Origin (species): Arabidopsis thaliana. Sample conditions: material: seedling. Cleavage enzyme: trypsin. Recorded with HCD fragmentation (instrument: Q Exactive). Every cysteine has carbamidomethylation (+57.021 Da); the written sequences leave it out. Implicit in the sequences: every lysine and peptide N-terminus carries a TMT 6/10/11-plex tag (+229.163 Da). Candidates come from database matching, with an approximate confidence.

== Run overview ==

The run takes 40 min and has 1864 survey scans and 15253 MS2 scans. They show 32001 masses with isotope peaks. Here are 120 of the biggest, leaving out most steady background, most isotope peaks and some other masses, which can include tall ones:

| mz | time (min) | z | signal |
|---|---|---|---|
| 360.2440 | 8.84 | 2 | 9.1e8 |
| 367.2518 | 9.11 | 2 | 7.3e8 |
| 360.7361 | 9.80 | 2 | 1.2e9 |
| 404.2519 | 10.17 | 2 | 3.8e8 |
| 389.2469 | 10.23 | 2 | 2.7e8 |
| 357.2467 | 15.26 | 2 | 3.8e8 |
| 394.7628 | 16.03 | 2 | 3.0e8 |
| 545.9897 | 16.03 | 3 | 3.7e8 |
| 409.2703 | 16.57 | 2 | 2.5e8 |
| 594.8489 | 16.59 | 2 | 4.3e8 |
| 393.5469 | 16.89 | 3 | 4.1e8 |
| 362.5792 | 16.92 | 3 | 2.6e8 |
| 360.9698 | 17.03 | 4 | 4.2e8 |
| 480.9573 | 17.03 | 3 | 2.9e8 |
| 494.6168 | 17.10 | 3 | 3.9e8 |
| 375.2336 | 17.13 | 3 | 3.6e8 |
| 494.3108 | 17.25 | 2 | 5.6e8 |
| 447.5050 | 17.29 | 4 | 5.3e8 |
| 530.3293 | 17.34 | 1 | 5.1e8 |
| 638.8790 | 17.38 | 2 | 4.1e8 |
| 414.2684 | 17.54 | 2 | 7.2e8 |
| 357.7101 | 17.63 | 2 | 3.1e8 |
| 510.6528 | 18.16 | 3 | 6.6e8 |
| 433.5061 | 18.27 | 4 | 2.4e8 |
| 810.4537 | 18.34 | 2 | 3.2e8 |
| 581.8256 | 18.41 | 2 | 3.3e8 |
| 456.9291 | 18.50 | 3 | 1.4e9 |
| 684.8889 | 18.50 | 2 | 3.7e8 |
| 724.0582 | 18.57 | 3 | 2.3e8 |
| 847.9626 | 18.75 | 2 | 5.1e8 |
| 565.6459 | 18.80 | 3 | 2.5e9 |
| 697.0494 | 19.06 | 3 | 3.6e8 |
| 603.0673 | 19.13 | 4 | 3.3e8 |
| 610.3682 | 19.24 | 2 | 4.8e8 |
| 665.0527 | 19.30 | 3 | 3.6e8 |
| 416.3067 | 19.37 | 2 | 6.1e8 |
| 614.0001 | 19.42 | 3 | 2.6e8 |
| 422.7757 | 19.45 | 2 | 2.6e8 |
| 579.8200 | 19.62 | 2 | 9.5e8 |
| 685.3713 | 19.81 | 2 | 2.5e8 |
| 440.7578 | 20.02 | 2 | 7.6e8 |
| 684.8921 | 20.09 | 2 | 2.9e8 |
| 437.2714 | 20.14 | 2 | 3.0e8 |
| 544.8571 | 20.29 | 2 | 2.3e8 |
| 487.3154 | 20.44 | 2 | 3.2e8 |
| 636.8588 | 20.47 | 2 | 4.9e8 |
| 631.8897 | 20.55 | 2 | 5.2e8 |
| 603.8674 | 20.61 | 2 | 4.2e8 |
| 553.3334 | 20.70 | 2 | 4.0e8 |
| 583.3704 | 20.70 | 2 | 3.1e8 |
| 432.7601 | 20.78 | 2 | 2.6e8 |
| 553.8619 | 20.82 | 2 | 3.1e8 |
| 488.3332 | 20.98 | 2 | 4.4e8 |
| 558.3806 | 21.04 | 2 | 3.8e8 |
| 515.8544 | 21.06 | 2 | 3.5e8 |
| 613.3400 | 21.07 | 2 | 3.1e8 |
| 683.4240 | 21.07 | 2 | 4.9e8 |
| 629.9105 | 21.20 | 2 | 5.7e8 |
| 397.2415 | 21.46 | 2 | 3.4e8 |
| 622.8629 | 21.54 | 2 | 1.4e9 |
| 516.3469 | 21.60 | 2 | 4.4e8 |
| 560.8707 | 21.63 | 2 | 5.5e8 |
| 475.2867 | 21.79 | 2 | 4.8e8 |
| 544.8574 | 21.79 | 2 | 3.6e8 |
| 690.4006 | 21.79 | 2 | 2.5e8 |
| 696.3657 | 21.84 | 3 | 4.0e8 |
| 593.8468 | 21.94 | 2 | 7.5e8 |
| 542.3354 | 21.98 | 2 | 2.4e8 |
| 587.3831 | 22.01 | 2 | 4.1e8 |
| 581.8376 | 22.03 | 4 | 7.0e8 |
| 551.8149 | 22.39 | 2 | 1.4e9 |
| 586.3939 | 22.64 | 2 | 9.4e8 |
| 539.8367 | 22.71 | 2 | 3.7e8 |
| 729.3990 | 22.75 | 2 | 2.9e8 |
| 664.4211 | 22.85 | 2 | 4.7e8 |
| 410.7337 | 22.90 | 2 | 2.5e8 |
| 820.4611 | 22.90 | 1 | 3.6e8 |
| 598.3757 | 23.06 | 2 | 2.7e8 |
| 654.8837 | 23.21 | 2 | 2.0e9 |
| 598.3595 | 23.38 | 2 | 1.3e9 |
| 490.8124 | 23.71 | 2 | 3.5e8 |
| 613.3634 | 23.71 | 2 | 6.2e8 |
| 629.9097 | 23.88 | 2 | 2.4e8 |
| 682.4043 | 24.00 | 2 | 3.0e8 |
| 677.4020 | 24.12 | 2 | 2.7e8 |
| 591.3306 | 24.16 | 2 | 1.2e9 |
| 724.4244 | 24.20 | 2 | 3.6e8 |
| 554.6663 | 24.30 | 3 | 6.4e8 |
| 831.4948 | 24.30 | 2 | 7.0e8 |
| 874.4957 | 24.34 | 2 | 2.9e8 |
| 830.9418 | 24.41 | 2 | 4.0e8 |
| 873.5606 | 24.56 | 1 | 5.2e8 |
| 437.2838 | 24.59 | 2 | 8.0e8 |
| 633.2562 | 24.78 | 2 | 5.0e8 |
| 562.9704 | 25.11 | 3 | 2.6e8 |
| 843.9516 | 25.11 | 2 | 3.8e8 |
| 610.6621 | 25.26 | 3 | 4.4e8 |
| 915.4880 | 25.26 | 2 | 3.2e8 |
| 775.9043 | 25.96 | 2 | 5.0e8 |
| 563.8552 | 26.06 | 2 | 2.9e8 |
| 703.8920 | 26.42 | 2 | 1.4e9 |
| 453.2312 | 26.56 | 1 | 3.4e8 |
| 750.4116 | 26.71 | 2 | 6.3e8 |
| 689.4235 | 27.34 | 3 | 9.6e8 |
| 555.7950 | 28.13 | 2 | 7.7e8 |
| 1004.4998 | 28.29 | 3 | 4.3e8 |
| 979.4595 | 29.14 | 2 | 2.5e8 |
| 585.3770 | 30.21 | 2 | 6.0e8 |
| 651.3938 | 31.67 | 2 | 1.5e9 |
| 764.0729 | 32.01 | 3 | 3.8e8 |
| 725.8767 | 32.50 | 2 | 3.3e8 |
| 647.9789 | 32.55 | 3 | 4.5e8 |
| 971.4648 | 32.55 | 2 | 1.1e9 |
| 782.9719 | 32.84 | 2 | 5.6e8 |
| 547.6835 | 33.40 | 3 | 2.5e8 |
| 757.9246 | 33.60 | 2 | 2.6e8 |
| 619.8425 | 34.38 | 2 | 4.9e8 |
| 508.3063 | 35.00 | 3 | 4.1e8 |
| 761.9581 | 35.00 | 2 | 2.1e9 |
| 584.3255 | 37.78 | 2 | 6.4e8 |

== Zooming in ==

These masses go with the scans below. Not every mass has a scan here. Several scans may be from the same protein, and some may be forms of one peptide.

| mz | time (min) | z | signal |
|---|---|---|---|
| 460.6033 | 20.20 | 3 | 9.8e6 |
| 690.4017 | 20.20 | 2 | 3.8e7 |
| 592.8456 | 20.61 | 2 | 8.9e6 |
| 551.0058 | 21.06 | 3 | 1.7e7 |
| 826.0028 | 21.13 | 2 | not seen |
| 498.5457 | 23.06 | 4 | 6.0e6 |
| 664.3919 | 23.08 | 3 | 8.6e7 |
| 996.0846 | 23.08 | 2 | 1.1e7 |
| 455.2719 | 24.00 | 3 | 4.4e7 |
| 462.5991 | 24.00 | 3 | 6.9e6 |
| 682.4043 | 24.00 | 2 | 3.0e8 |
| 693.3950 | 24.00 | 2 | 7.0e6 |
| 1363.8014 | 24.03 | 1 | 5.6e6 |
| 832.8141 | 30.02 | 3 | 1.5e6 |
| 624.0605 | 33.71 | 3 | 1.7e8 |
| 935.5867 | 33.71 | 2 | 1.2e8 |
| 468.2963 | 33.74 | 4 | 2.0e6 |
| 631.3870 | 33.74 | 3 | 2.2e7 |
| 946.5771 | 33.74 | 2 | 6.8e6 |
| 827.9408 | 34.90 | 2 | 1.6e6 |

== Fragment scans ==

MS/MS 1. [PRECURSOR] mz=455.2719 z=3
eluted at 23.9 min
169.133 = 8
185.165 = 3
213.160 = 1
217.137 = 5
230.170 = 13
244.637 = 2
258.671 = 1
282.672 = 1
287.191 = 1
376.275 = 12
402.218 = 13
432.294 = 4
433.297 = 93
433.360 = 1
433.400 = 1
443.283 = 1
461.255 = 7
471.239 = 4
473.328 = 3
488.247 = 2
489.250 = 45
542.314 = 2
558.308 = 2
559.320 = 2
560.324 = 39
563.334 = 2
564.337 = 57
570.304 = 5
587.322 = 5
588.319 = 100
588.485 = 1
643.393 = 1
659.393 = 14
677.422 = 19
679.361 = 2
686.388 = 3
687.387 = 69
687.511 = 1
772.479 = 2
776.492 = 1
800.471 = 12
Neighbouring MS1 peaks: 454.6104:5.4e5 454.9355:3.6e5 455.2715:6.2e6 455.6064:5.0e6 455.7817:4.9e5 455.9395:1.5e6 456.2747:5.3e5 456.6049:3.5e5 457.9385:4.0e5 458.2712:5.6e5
Peak assignments: int(VL-CO) 185.165, int(VL) 213.160, intact tag 230.170, y3 2+ 282.672, b1 287.191, y1 376.275, b2 402.218, y2 433.297, a3 461.255, b3-H2O 471.239, b3 489.250, a4 560.324, y3 564.337, b4-H2O 570.304, b4 588.319, a5 659.393, y4 677.422, b5 687.387, a6 772.479, y5 776.492, b6 800.471
Sequences that fit:
- GDSVVLMGK (99%)

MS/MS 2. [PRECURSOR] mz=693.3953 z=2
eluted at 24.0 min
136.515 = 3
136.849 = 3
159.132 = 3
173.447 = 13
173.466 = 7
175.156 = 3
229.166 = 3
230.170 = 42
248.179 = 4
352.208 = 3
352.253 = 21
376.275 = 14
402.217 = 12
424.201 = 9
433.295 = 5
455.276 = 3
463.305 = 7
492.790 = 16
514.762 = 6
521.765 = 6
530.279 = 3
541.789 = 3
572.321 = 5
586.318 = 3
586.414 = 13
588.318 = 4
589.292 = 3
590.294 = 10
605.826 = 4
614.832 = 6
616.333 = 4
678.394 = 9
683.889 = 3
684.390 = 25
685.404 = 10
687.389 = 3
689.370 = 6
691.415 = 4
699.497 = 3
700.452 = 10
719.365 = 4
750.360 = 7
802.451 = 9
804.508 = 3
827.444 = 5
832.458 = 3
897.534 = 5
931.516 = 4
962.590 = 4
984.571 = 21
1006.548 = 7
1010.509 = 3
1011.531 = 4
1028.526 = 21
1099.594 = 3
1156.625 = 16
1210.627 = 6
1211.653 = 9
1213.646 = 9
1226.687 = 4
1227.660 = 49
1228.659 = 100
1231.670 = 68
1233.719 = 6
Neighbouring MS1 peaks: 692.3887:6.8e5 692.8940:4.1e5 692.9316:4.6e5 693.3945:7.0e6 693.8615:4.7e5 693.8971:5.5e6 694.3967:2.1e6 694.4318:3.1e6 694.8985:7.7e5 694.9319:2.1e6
Peak assignments: none
Sequences that fit: unidentified

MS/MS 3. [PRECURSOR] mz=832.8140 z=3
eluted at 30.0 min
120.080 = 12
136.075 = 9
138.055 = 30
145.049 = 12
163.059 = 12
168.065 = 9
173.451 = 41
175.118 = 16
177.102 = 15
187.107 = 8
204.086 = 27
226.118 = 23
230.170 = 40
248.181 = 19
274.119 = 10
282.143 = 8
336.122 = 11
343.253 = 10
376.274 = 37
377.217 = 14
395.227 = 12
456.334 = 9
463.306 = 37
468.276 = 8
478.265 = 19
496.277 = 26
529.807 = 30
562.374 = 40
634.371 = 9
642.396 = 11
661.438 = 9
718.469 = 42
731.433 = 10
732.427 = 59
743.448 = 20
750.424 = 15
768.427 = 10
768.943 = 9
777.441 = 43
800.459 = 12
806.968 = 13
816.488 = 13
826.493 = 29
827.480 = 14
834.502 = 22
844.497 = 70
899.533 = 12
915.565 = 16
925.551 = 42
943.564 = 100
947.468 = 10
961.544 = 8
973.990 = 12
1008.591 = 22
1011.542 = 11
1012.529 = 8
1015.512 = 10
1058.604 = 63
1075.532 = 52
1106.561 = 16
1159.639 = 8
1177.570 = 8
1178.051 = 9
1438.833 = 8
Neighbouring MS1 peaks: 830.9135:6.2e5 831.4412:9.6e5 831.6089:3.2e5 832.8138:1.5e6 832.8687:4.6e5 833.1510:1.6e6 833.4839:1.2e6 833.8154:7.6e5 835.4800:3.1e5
Peak assignments: int(VS) 187.107, int(PQ) 226.118, intact tag 230.170, int(PPS) 282.143, b1 343.253, y1 376.274, int(TVPP) 395.227, b2 456.334, y2 463.306, int(PPSLT) 496.277, y8 2+ 529.807, y3 562.374, b4 642.396, y4 661.438, y5 718.469, b5 743.448, y13-H2O 2+ 768.427, y13 2+ 777.441, b6-H2O 826.493, b6 844.497, a7 915.565, b7-H2O 925.551, b7 943.564, y7 961.544, y18-NH3 2+ 1012.529, y8 1058.604, y9 1159.639, b12 1438.833
Sequences that fit:
- LLGETTVPPSLTPQN(+0.98)GVVSK (98%)

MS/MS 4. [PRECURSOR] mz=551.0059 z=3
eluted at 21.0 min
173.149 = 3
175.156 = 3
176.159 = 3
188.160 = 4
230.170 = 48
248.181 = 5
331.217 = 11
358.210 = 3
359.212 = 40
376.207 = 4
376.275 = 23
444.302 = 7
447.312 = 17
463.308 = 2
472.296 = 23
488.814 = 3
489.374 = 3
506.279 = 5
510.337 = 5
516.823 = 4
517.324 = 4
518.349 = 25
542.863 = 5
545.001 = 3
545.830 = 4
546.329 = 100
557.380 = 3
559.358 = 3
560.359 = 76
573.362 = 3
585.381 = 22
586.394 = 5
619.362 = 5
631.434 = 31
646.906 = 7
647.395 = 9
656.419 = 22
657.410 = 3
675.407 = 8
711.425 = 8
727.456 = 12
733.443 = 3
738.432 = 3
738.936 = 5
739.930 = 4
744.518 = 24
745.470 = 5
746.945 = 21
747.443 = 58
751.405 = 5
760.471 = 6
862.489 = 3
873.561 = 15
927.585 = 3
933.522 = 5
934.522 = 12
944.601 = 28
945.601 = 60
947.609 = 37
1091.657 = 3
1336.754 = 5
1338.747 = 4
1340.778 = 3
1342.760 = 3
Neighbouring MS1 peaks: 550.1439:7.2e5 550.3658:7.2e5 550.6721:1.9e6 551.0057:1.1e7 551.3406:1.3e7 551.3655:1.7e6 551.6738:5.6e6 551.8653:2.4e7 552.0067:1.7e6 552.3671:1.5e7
Peak assignments: intact tag 230.170, a1 331.217, b1 359.212, y1 376.275, y2 463.308, b4 2+ 488.814, b2 506.279, y5 2+ 516.823, y5 2+ isotope 517.324, precursor-H2O 3+ 545.001, b5 2+ 546.329, y3 560.359, y6 2+ 573.362, b3 619.362, y7 2+ 646.906, int(FLKD) 733.443, b5 1091.657
Sequences that fit:
- EFLKDPSK (99%)

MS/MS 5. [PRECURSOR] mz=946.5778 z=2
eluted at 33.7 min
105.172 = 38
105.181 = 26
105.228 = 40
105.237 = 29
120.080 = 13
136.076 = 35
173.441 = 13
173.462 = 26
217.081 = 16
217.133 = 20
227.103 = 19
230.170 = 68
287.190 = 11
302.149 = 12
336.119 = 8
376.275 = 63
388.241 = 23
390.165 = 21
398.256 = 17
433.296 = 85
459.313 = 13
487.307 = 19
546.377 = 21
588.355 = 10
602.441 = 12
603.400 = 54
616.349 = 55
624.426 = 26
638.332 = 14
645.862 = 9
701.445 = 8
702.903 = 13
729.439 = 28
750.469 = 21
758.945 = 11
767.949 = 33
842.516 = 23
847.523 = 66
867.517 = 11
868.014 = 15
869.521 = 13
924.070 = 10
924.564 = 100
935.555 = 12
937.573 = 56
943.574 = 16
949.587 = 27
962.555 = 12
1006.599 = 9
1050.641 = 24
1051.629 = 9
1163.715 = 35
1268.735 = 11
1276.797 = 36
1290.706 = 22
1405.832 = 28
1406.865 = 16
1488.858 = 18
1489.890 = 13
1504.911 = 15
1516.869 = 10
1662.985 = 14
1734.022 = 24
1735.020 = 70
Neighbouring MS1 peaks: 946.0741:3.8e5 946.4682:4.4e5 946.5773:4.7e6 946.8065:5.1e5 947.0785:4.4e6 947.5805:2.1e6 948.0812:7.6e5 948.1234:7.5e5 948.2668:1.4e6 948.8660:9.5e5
Peak assignments: intact tag 230.170, b1 287.190, y1 376.275, b2 388.241, a3 459.313, b3 487.307, a4 588.355, y3 602.441, b4 616.349, b5 729.439, b6 842.516, precursor-H2O 2+ 937.573, b7 943.574, y6 949.587, y7 1050.641, y8 1163.715, y9 1276.797, b10 1290.706, y10 1405.832, y11 1504.911, b12 1516.869
Sequences that fit:
- GTVEIITPVELIK plus a sodium ion in place of a proton (+21.982 Da), site not determined (90%)

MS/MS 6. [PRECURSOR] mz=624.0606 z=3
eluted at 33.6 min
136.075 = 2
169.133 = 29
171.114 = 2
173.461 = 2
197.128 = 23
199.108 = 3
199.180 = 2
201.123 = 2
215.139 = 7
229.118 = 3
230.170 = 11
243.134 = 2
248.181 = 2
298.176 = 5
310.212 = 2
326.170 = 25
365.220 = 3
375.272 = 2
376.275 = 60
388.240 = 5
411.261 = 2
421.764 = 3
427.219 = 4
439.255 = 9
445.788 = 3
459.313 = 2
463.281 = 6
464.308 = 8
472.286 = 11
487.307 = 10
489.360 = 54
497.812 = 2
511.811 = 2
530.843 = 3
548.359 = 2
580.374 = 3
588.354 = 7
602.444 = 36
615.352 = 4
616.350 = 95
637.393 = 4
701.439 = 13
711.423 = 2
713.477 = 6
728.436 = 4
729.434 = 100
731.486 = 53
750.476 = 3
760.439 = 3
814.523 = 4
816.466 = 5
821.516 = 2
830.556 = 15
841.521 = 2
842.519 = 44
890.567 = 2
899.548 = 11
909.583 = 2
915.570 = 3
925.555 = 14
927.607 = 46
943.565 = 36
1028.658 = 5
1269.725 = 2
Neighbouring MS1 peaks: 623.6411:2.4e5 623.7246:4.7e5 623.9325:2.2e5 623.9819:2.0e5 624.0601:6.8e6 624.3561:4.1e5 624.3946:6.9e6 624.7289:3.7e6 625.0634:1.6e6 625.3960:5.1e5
Relative to scan 5, this peptide measures about 21.98 Da lighter. Shared peaks include scan 5's b2, b3, b4, b5, b6, b7, y1 and y3. Moved by the same mass: that scan's y6 to 927.607, y7 to 1028.658.
Peak assignments: int(PV-CO) 169.133, int(TP-CO) 171.114, int(PV) 197.128, int(TP) 199.108, int(TV) 201.123, int(IT) 215.139, int(VE) 229.118, intact tag 230.170, int(EI) 243.134, int(TPV) 298.176, int(PVE) 326.170, y1 376.275, b2 388.240, int(ITPV) 411.261, int(TPVE) 427.219, int(PVEL) 439.255, a3 459.313, y6 2+ 464.308, b3 487.307, y2 489.360, a4 588.354, y3 602.444, b4 616.350, a5 701.439, b5-H2O 711.423, y4-H2O 713.477, b5 729.434, y4 731.486, a6 814.523, y5 830.556, b6 842.519, a7 915.570, b7-H2O 925.555, y6 927.607, b7 943.565, y7 1028.658
Sequences that fit:
- GTVEIITPVELIK (99%)

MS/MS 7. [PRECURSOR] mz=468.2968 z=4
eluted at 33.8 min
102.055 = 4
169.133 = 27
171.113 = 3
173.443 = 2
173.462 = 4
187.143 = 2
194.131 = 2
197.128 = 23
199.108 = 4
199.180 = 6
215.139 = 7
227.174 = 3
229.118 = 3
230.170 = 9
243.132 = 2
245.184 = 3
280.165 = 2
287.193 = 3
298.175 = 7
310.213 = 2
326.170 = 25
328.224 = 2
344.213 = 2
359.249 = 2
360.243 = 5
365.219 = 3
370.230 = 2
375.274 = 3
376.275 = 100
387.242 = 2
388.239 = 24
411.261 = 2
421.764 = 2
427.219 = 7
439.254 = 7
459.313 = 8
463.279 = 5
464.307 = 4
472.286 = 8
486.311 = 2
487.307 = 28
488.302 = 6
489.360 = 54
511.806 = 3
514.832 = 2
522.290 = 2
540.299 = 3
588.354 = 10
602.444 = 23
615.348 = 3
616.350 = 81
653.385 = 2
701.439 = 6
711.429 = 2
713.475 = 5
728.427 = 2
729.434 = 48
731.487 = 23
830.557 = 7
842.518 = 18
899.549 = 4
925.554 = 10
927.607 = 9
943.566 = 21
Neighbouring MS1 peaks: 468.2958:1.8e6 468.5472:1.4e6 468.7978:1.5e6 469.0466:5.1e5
Same neutral mass as scan 6, at another charge and at about the same time. The peaks in common include scan 6's b7, y1, y2, y3, y4, y5, y6 and y6 2+.
Peak assignments: Imm-E 102.055, int(PV-CO) 169.133, int(TP-CO) 171.113, int(IT-CO) 187.143, int(PV) 197.128, int(TP) 199.108, int(II-CO) 199.180, int(IT) 215.139, int(II) 227.174, int(VE) 229.118, intact tag 230.170, int(EI) 243.132, y2 2+ 245.184, int(TPV-H2O) 280.165, b1 287.193, int(TPV) 298.175, int(IIT-H2O) 310.213, int(PVE) 326.170, int(IIT) 328.224, y1-NH3 359.249, a2 360.243, b2-H2O 370.230, y1 376.275, b2 388.239, int(ITPV) 411.261, int(TPVE) 427.219, int(PVEL) 439.254, a3 459.313, y6 2+ 464.307, b3 487.307, y2 489.360, y7 2+ 514.832, a4 588.354, y3 602.444, b4 616.350, a5 701.439, b5-H2O 711.429, y4-H2O 713.475, b5 729.434, y4 731.487, y5 830.557, b6 842.518, b7-H2O 925.554, y6 927.607, b7 943.566
Sequences that fit:
- GTVEIITPVELIK (99%)

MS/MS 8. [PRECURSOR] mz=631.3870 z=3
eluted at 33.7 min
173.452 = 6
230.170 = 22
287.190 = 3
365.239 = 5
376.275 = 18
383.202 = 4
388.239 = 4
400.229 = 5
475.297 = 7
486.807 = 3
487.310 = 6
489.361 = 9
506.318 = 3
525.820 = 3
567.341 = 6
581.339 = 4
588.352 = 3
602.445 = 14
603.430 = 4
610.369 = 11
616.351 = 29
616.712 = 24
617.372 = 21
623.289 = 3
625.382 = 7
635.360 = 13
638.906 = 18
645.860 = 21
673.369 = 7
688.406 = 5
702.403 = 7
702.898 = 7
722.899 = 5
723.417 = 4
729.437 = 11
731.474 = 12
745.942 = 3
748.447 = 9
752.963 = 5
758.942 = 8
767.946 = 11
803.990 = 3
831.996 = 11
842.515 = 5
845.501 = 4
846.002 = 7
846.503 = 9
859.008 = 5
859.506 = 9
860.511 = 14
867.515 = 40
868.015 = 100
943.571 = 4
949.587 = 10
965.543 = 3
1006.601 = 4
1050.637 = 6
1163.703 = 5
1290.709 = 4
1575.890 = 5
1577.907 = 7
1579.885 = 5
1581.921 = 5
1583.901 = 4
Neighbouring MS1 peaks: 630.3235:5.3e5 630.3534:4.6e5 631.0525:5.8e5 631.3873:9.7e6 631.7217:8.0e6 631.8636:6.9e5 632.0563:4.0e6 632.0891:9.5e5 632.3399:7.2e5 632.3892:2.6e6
The same neutral mass as scan 5, in a different charge state and at about the same time. The peaks in common include scan 5's b6, b7, b10, y1, y3, y6, y7 and y8.
Peak assignments: intact tag 230.170, b1 287.190, y1 376.275, b2 388.239, y6 2+ 475.297, b3 487.310, y2 489.361, y7 2+ 525.820, a4 588.352, y3 602.445, b4 616.351, precursor-H2O 3+ 625.382, y9 2+ 638.906, b5 729.437, y11 2+ 752.963, b6 842.515, b7 943.571, y6 949.587, y7 1050.637, y8 1163.703, b10 1290.709
Sequences that fit:
- GTVEIITPVELIK, carrying a sodium ion in place of a proton (+21.982 Da) at an undetermined site (90%)

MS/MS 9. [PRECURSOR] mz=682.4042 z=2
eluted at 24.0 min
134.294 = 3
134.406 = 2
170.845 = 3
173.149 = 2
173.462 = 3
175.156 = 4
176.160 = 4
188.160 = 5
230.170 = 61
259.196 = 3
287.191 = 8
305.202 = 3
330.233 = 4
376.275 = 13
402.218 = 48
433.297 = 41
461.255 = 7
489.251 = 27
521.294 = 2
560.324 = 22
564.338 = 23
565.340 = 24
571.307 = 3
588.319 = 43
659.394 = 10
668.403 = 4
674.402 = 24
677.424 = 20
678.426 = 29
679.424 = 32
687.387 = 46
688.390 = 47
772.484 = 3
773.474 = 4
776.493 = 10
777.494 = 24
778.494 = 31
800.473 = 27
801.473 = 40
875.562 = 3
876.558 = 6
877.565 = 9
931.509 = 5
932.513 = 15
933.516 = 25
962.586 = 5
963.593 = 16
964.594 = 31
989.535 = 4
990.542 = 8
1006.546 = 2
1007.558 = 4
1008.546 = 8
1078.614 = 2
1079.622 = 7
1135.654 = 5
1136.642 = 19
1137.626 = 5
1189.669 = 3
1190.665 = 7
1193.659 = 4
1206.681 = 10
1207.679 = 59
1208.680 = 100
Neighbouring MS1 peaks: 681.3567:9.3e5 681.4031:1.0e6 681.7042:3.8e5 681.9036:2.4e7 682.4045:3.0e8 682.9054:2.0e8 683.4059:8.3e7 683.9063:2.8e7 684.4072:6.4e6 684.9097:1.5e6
The same neutral mass as scan 1, at another charge and at about the same time. The peaks in common include that scan's b4, b5, b6, y1, y2, y3, y4 and y5.
Peak assignments: intact tag 230.170, a1 259.196, b1 287.191, y1 376.275, b2 402.218, y2 433.297, a3 461.255, b3 489.251, a4 560.324, y3 564.338, b4 588.319, a5 659.394, y4 677.424, b5 687.387, y5 776.493, b6 800.473, y6 875.562, b7 931.509, y7 962.586
Sequences that fit:
- GDSVVLMGK (99%)

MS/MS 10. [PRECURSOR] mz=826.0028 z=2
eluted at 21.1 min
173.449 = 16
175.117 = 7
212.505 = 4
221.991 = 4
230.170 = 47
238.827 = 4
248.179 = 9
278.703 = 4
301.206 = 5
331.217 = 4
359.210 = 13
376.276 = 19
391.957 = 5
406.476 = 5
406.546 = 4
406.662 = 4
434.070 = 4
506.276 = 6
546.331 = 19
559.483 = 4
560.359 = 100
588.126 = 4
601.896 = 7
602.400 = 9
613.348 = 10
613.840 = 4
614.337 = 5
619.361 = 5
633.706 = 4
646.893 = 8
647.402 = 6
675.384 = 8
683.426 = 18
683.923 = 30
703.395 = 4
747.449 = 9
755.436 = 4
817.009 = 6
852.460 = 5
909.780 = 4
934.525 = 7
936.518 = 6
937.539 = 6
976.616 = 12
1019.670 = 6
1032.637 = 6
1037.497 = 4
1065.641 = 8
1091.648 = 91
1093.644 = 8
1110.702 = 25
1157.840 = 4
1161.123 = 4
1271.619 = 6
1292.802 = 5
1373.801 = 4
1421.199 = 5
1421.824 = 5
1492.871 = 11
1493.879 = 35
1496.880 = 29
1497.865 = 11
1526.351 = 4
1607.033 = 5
The same neutral mass as scan 4, in a different charge state and at about the same time. The peaks in common include that scan's b1, b2, b3, b5, b5 2+, y1, y3 and y7 2+.
Peak assignments: intact tag 230.170, a1 331.217, b1 359.210, y1 376.276, b2 506.276, b5 2+ 546.331, y3 560.359, b3 619.361, y7 2+ 646.893, y4 675.384, int(LKDP) 683.426, precursor-H2O 2+ 817.009, b4 976.616, y5 1032.637, b5 1091.648, y7 1292.802
Sequences that fit:
- EFLKDPSK (95%)

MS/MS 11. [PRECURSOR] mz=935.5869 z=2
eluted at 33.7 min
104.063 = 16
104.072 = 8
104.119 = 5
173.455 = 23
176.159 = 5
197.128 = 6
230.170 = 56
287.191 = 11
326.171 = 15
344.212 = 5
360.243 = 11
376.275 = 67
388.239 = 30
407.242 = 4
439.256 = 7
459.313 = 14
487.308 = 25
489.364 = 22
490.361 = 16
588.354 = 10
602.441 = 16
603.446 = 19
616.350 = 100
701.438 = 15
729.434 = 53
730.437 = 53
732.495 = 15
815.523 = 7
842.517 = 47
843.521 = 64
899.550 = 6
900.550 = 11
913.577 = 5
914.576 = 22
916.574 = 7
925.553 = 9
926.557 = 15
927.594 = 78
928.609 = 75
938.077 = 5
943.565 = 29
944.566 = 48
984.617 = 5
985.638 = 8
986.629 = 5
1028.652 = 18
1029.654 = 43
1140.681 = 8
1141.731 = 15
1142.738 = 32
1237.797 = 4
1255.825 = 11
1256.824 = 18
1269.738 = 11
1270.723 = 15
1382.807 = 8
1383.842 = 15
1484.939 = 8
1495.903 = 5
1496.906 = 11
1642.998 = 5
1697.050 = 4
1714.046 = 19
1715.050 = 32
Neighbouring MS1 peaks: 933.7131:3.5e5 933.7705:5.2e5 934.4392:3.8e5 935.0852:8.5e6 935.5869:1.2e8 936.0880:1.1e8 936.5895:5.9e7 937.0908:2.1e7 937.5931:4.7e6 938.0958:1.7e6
The same neutral mass as scan 6, at another charge and at about the same time. The peaks in common include scan 6's b4, b5, b6, b7, y1, y2, y3 and y7.
Peak assignments: int(PV) 197.128, intact tag 230.170, b1 287.191, int(PVE) 326.171, a2 360.243, y1 376.275, b2 388.239, int(PVEL) 439.256, a3 459.313, b3 487.308, y2 489.364, a4 588.354, y3 602.441, b4 616.350, a5 701.438, b5 729.434, b6 842.517, b7-H2O 925.553, b7 943.565, y7 1028.652, y8 1141.731, y9-NH3 1237.797
Sequences that fit:
- GTVEIITPVELIK (99%)

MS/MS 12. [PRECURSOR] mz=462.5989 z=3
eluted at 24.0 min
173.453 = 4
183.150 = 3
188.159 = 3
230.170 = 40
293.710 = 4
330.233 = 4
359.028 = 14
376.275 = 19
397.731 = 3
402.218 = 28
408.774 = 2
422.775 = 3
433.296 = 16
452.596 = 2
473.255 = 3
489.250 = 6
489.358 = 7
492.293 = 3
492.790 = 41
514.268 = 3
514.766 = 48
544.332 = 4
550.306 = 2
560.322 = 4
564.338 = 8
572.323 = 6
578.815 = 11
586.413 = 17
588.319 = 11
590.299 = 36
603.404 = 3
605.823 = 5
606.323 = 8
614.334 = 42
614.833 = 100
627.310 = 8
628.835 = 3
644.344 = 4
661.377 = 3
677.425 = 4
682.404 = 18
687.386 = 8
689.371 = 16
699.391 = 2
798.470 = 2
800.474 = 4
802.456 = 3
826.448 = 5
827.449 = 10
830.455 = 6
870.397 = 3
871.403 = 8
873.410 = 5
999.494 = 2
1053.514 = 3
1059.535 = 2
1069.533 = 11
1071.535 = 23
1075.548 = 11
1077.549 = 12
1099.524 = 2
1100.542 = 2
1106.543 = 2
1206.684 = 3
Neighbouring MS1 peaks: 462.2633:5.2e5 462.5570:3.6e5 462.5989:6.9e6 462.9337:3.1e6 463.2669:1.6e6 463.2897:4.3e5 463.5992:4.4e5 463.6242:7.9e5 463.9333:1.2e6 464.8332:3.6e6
Peak assignments: none
Sequences that fit: not identified

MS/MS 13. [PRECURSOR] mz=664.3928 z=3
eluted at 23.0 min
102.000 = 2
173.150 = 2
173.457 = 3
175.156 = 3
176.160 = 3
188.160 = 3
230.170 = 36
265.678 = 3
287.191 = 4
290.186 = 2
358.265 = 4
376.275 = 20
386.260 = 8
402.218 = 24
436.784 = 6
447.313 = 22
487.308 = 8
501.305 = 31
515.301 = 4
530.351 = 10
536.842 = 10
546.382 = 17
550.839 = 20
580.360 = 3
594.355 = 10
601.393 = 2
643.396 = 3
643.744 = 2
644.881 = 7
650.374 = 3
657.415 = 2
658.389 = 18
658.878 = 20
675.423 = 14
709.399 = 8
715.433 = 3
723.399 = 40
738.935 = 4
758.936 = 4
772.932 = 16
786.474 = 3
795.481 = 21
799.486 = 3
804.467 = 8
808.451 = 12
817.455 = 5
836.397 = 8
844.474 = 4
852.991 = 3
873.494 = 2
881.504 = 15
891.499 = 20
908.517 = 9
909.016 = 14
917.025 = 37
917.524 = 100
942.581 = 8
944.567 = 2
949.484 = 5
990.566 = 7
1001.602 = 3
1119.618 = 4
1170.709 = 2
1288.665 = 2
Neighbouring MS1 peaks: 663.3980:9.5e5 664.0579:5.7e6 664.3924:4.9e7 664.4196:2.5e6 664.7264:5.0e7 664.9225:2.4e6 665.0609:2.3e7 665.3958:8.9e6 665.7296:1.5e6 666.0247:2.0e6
Peak assignments: intact tag 230.170, b1 287.191, y1-H2O 358.265, y1 376.275, b2 402.218, b4 2+ 436.784, y2 447.313, a3 487.308, b5 2+ 501.305, b3 515.301, y3 546.382, b6 2+ 550.839, b7 2+ 594.355, y4-H2O 657.415, precursor-H2O 3+ 658.389, b8 2+ 658.878, y4 675.423, b9 2+ 723.399, y9 2+ 738.935, b10 2+ 772.932, y10-H2O 2+ 786.474, y10 2+ 795.481, y5 804.467, b11 2+ 808.451, y11-NH3 2+ 844.474, y11 2+ 852.991, y6-H2O 873.494, y6 891.499, y7 990.566, b5 1001.602, y8 1119.618
Sequences that fit:
- GDLKEVSEEVAK (99%)

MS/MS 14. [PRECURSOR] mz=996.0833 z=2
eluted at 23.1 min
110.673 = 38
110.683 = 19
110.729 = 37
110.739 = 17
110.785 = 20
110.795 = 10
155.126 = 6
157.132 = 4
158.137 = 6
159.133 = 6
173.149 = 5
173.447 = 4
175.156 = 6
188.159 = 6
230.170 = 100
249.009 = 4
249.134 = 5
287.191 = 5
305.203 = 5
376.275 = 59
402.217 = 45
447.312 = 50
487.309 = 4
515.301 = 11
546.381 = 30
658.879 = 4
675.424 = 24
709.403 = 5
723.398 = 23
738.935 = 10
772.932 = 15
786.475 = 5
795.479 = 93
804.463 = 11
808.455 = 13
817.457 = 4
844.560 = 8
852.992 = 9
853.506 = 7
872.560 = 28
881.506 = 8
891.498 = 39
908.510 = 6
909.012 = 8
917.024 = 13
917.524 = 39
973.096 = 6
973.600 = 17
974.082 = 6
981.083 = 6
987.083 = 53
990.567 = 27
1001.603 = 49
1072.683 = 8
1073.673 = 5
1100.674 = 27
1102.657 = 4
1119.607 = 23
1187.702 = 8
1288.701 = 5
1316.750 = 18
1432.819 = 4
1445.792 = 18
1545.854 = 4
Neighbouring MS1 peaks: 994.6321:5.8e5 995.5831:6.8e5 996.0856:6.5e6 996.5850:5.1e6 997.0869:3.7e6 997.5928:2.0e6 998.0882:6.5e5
The same neutral mass as scan 13, in a different charge state and at about the same time. Shared peaks include scan 13's y4, y5, y6, y7, y8, y9 2+, y10 2+ and y11 2+.
Peak assignments: intact tag 230.170, b1 287.191, y1 376.275, b2 402.217, y2 447.312, a3 487.309, b3 515.301, y3 546.381, b8 2+ 658.879, y4 675.424, b9 2+ 723.398, y9 2+ 738.935, b10 2+ 772.932, y10-H2O 2+ 786.475, y10 2+ 795.479, y5 804.463, b11 2+ 808.455, a4 844.560, y11 2+ 852.992, b4 872.560, y6 891.498, precursor-H2O 2+ 987.083, y7 990.567, b5 1001.603, a6 1072.683, b6 1100.674, y8 1119.607, b7 1187.702, b8 1316.750, b9 1445.792
Sequences that fit:
- GDLKEVSEEVAK (99%)

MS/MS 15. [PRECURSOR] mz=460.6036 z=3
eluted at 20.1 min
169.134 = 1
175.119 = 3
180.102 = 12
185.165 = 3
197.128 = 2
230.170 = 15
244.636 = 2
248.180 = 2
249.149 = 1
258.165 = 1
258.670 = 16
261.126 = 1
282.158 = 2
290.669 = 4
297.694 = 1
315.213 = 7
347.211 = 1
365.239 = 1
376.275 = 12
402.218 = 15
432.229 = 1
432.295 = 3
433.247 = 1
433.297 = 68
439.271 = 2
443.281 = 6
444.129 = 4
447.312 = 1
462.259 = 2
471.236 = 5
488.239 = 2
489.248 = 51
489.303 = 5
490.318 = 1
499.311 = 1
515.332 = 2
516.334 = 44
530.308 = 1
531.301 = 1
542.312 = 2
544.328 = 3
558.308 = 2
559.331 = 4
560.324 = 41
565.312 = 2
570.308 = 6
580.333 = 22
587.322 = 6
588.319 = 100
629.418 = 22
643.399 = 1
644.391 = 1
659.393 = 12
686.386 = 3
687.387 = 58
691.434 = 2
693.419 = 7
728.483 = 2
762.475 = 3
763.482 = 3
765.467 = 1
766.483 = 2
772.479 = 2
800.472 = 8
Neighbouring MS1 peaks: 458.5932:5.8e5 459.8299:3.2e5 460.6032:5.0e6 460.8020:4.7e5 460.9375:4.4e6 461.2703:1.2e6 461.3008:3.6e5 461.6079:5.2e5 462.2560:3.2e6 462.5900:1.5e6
Compared with scan 1, the neutral mass is about 16.00 Da heavier. Recurring here: scan 1's b2, b3, b4, b5, b6, y1 and y2. Shifted by that mass, divided by the ion's charge: that scan's y3 to 580.333, y3 2+ to 290.669, y4 to 693.419.
Peak assignments: intact tag 230.170, y3-CH4SO 2+ 258.670, int(LM(+15.99)) 261.126, y3-NH3 2+ 282.158, y3 2+ 290.669, y4-CH4SO 2+ 315.213, y4 2+ 347.211, y1 376.275, b2 402.218, y2 433.297, precursor-CH4SO 3+ 439.271, b3-H2O 471.236, b3 489.248, y3-CH4SO 516.334, a4 560.324, b4-H2O 570.308, y3 580.333, b4 588.319, y4-CH4SO 629.418, a5 659.393, b5 687.387, y4 693.419, y5-CH4SO 728.483, a6 772.479, b6 800.472
Sequences that fit:
- GDSVVLM(+15.99)GK (99%)

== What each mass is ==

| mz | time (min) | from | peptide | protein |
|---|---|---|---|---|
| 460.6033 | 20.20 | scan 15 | GDSVVLM(+15.99)GK | RPP0C (or a close relative) |
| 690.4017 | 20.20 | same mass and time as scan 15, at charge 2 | GDSVVLM(+15.99)GK | RPP0C (or a close relative) |
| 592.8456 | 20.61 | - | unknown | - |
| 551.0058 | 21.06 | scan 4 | EFLKDPSK | RPP0C |
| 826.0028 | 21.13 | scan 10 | EFLKDPSK | RPP0C |
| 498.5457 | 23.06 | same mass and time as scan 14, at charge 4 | GDLKEVSEEVAK | RPP0C (or a close relative) |
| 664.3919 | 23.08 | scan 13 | GDLKEVSEEVAK | RPP0C (or a close relative) |
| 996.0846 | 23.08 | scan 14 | GDLKEVSEEVAK | RPP0C (or a close relative) |
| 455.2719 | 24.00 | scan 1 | GDSVVLMGK | RPP0C (or a close relative) |
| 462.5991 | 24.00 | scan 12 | unknown | - |
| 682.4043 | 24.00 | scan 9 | GDSVVLMGK | RPP0C (or a close relative) |
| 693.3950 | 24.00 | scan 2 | unknown | - |
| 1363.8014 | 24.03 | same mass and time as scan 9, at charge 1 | GDSVVLMGK | RPP0C (or a close relative) |
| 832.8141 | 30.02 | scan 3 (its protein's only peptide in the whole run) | LLGETTVPPSLTPQN(+0.98)GVVSK | CXE7 (rests on one peptide) |
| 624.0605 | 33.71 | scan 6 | GTVEIITPVELIK | RPP0C (or a close relative) |
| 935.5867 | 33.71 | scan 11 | GTVEIITPVELIK | RPP0C (or a close relative) |
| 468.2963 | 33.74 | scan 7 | GTVEIITPVELIK | RPP0C (or a close relative) |
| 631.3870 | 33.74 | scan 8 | GTVEIITPVELIK with a sodium ion in place of a proton (+21.982 Da); the site is not settled | RPP0C (or a close relative) |
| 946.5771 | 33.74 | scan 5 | GTVEIITPVELIK, carrying a sodium ion in place of a proton (+21.982 Da) at an undetermined site | RPP0C (or a close relative) |
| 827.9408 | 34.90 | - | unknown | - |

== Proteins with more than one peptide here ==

- Scans 1, 4, 5, 6, 7, 8, 9, 10, 11, 13, 14 and 15: 4 peptides of Large ribosomal subunit protein uL10x (RPP0C, P57691). These scans cover residues 49-57, 95-106, 152-164 and 269-276 of its 323 residues. 3 of the peptides could also come from a close relative.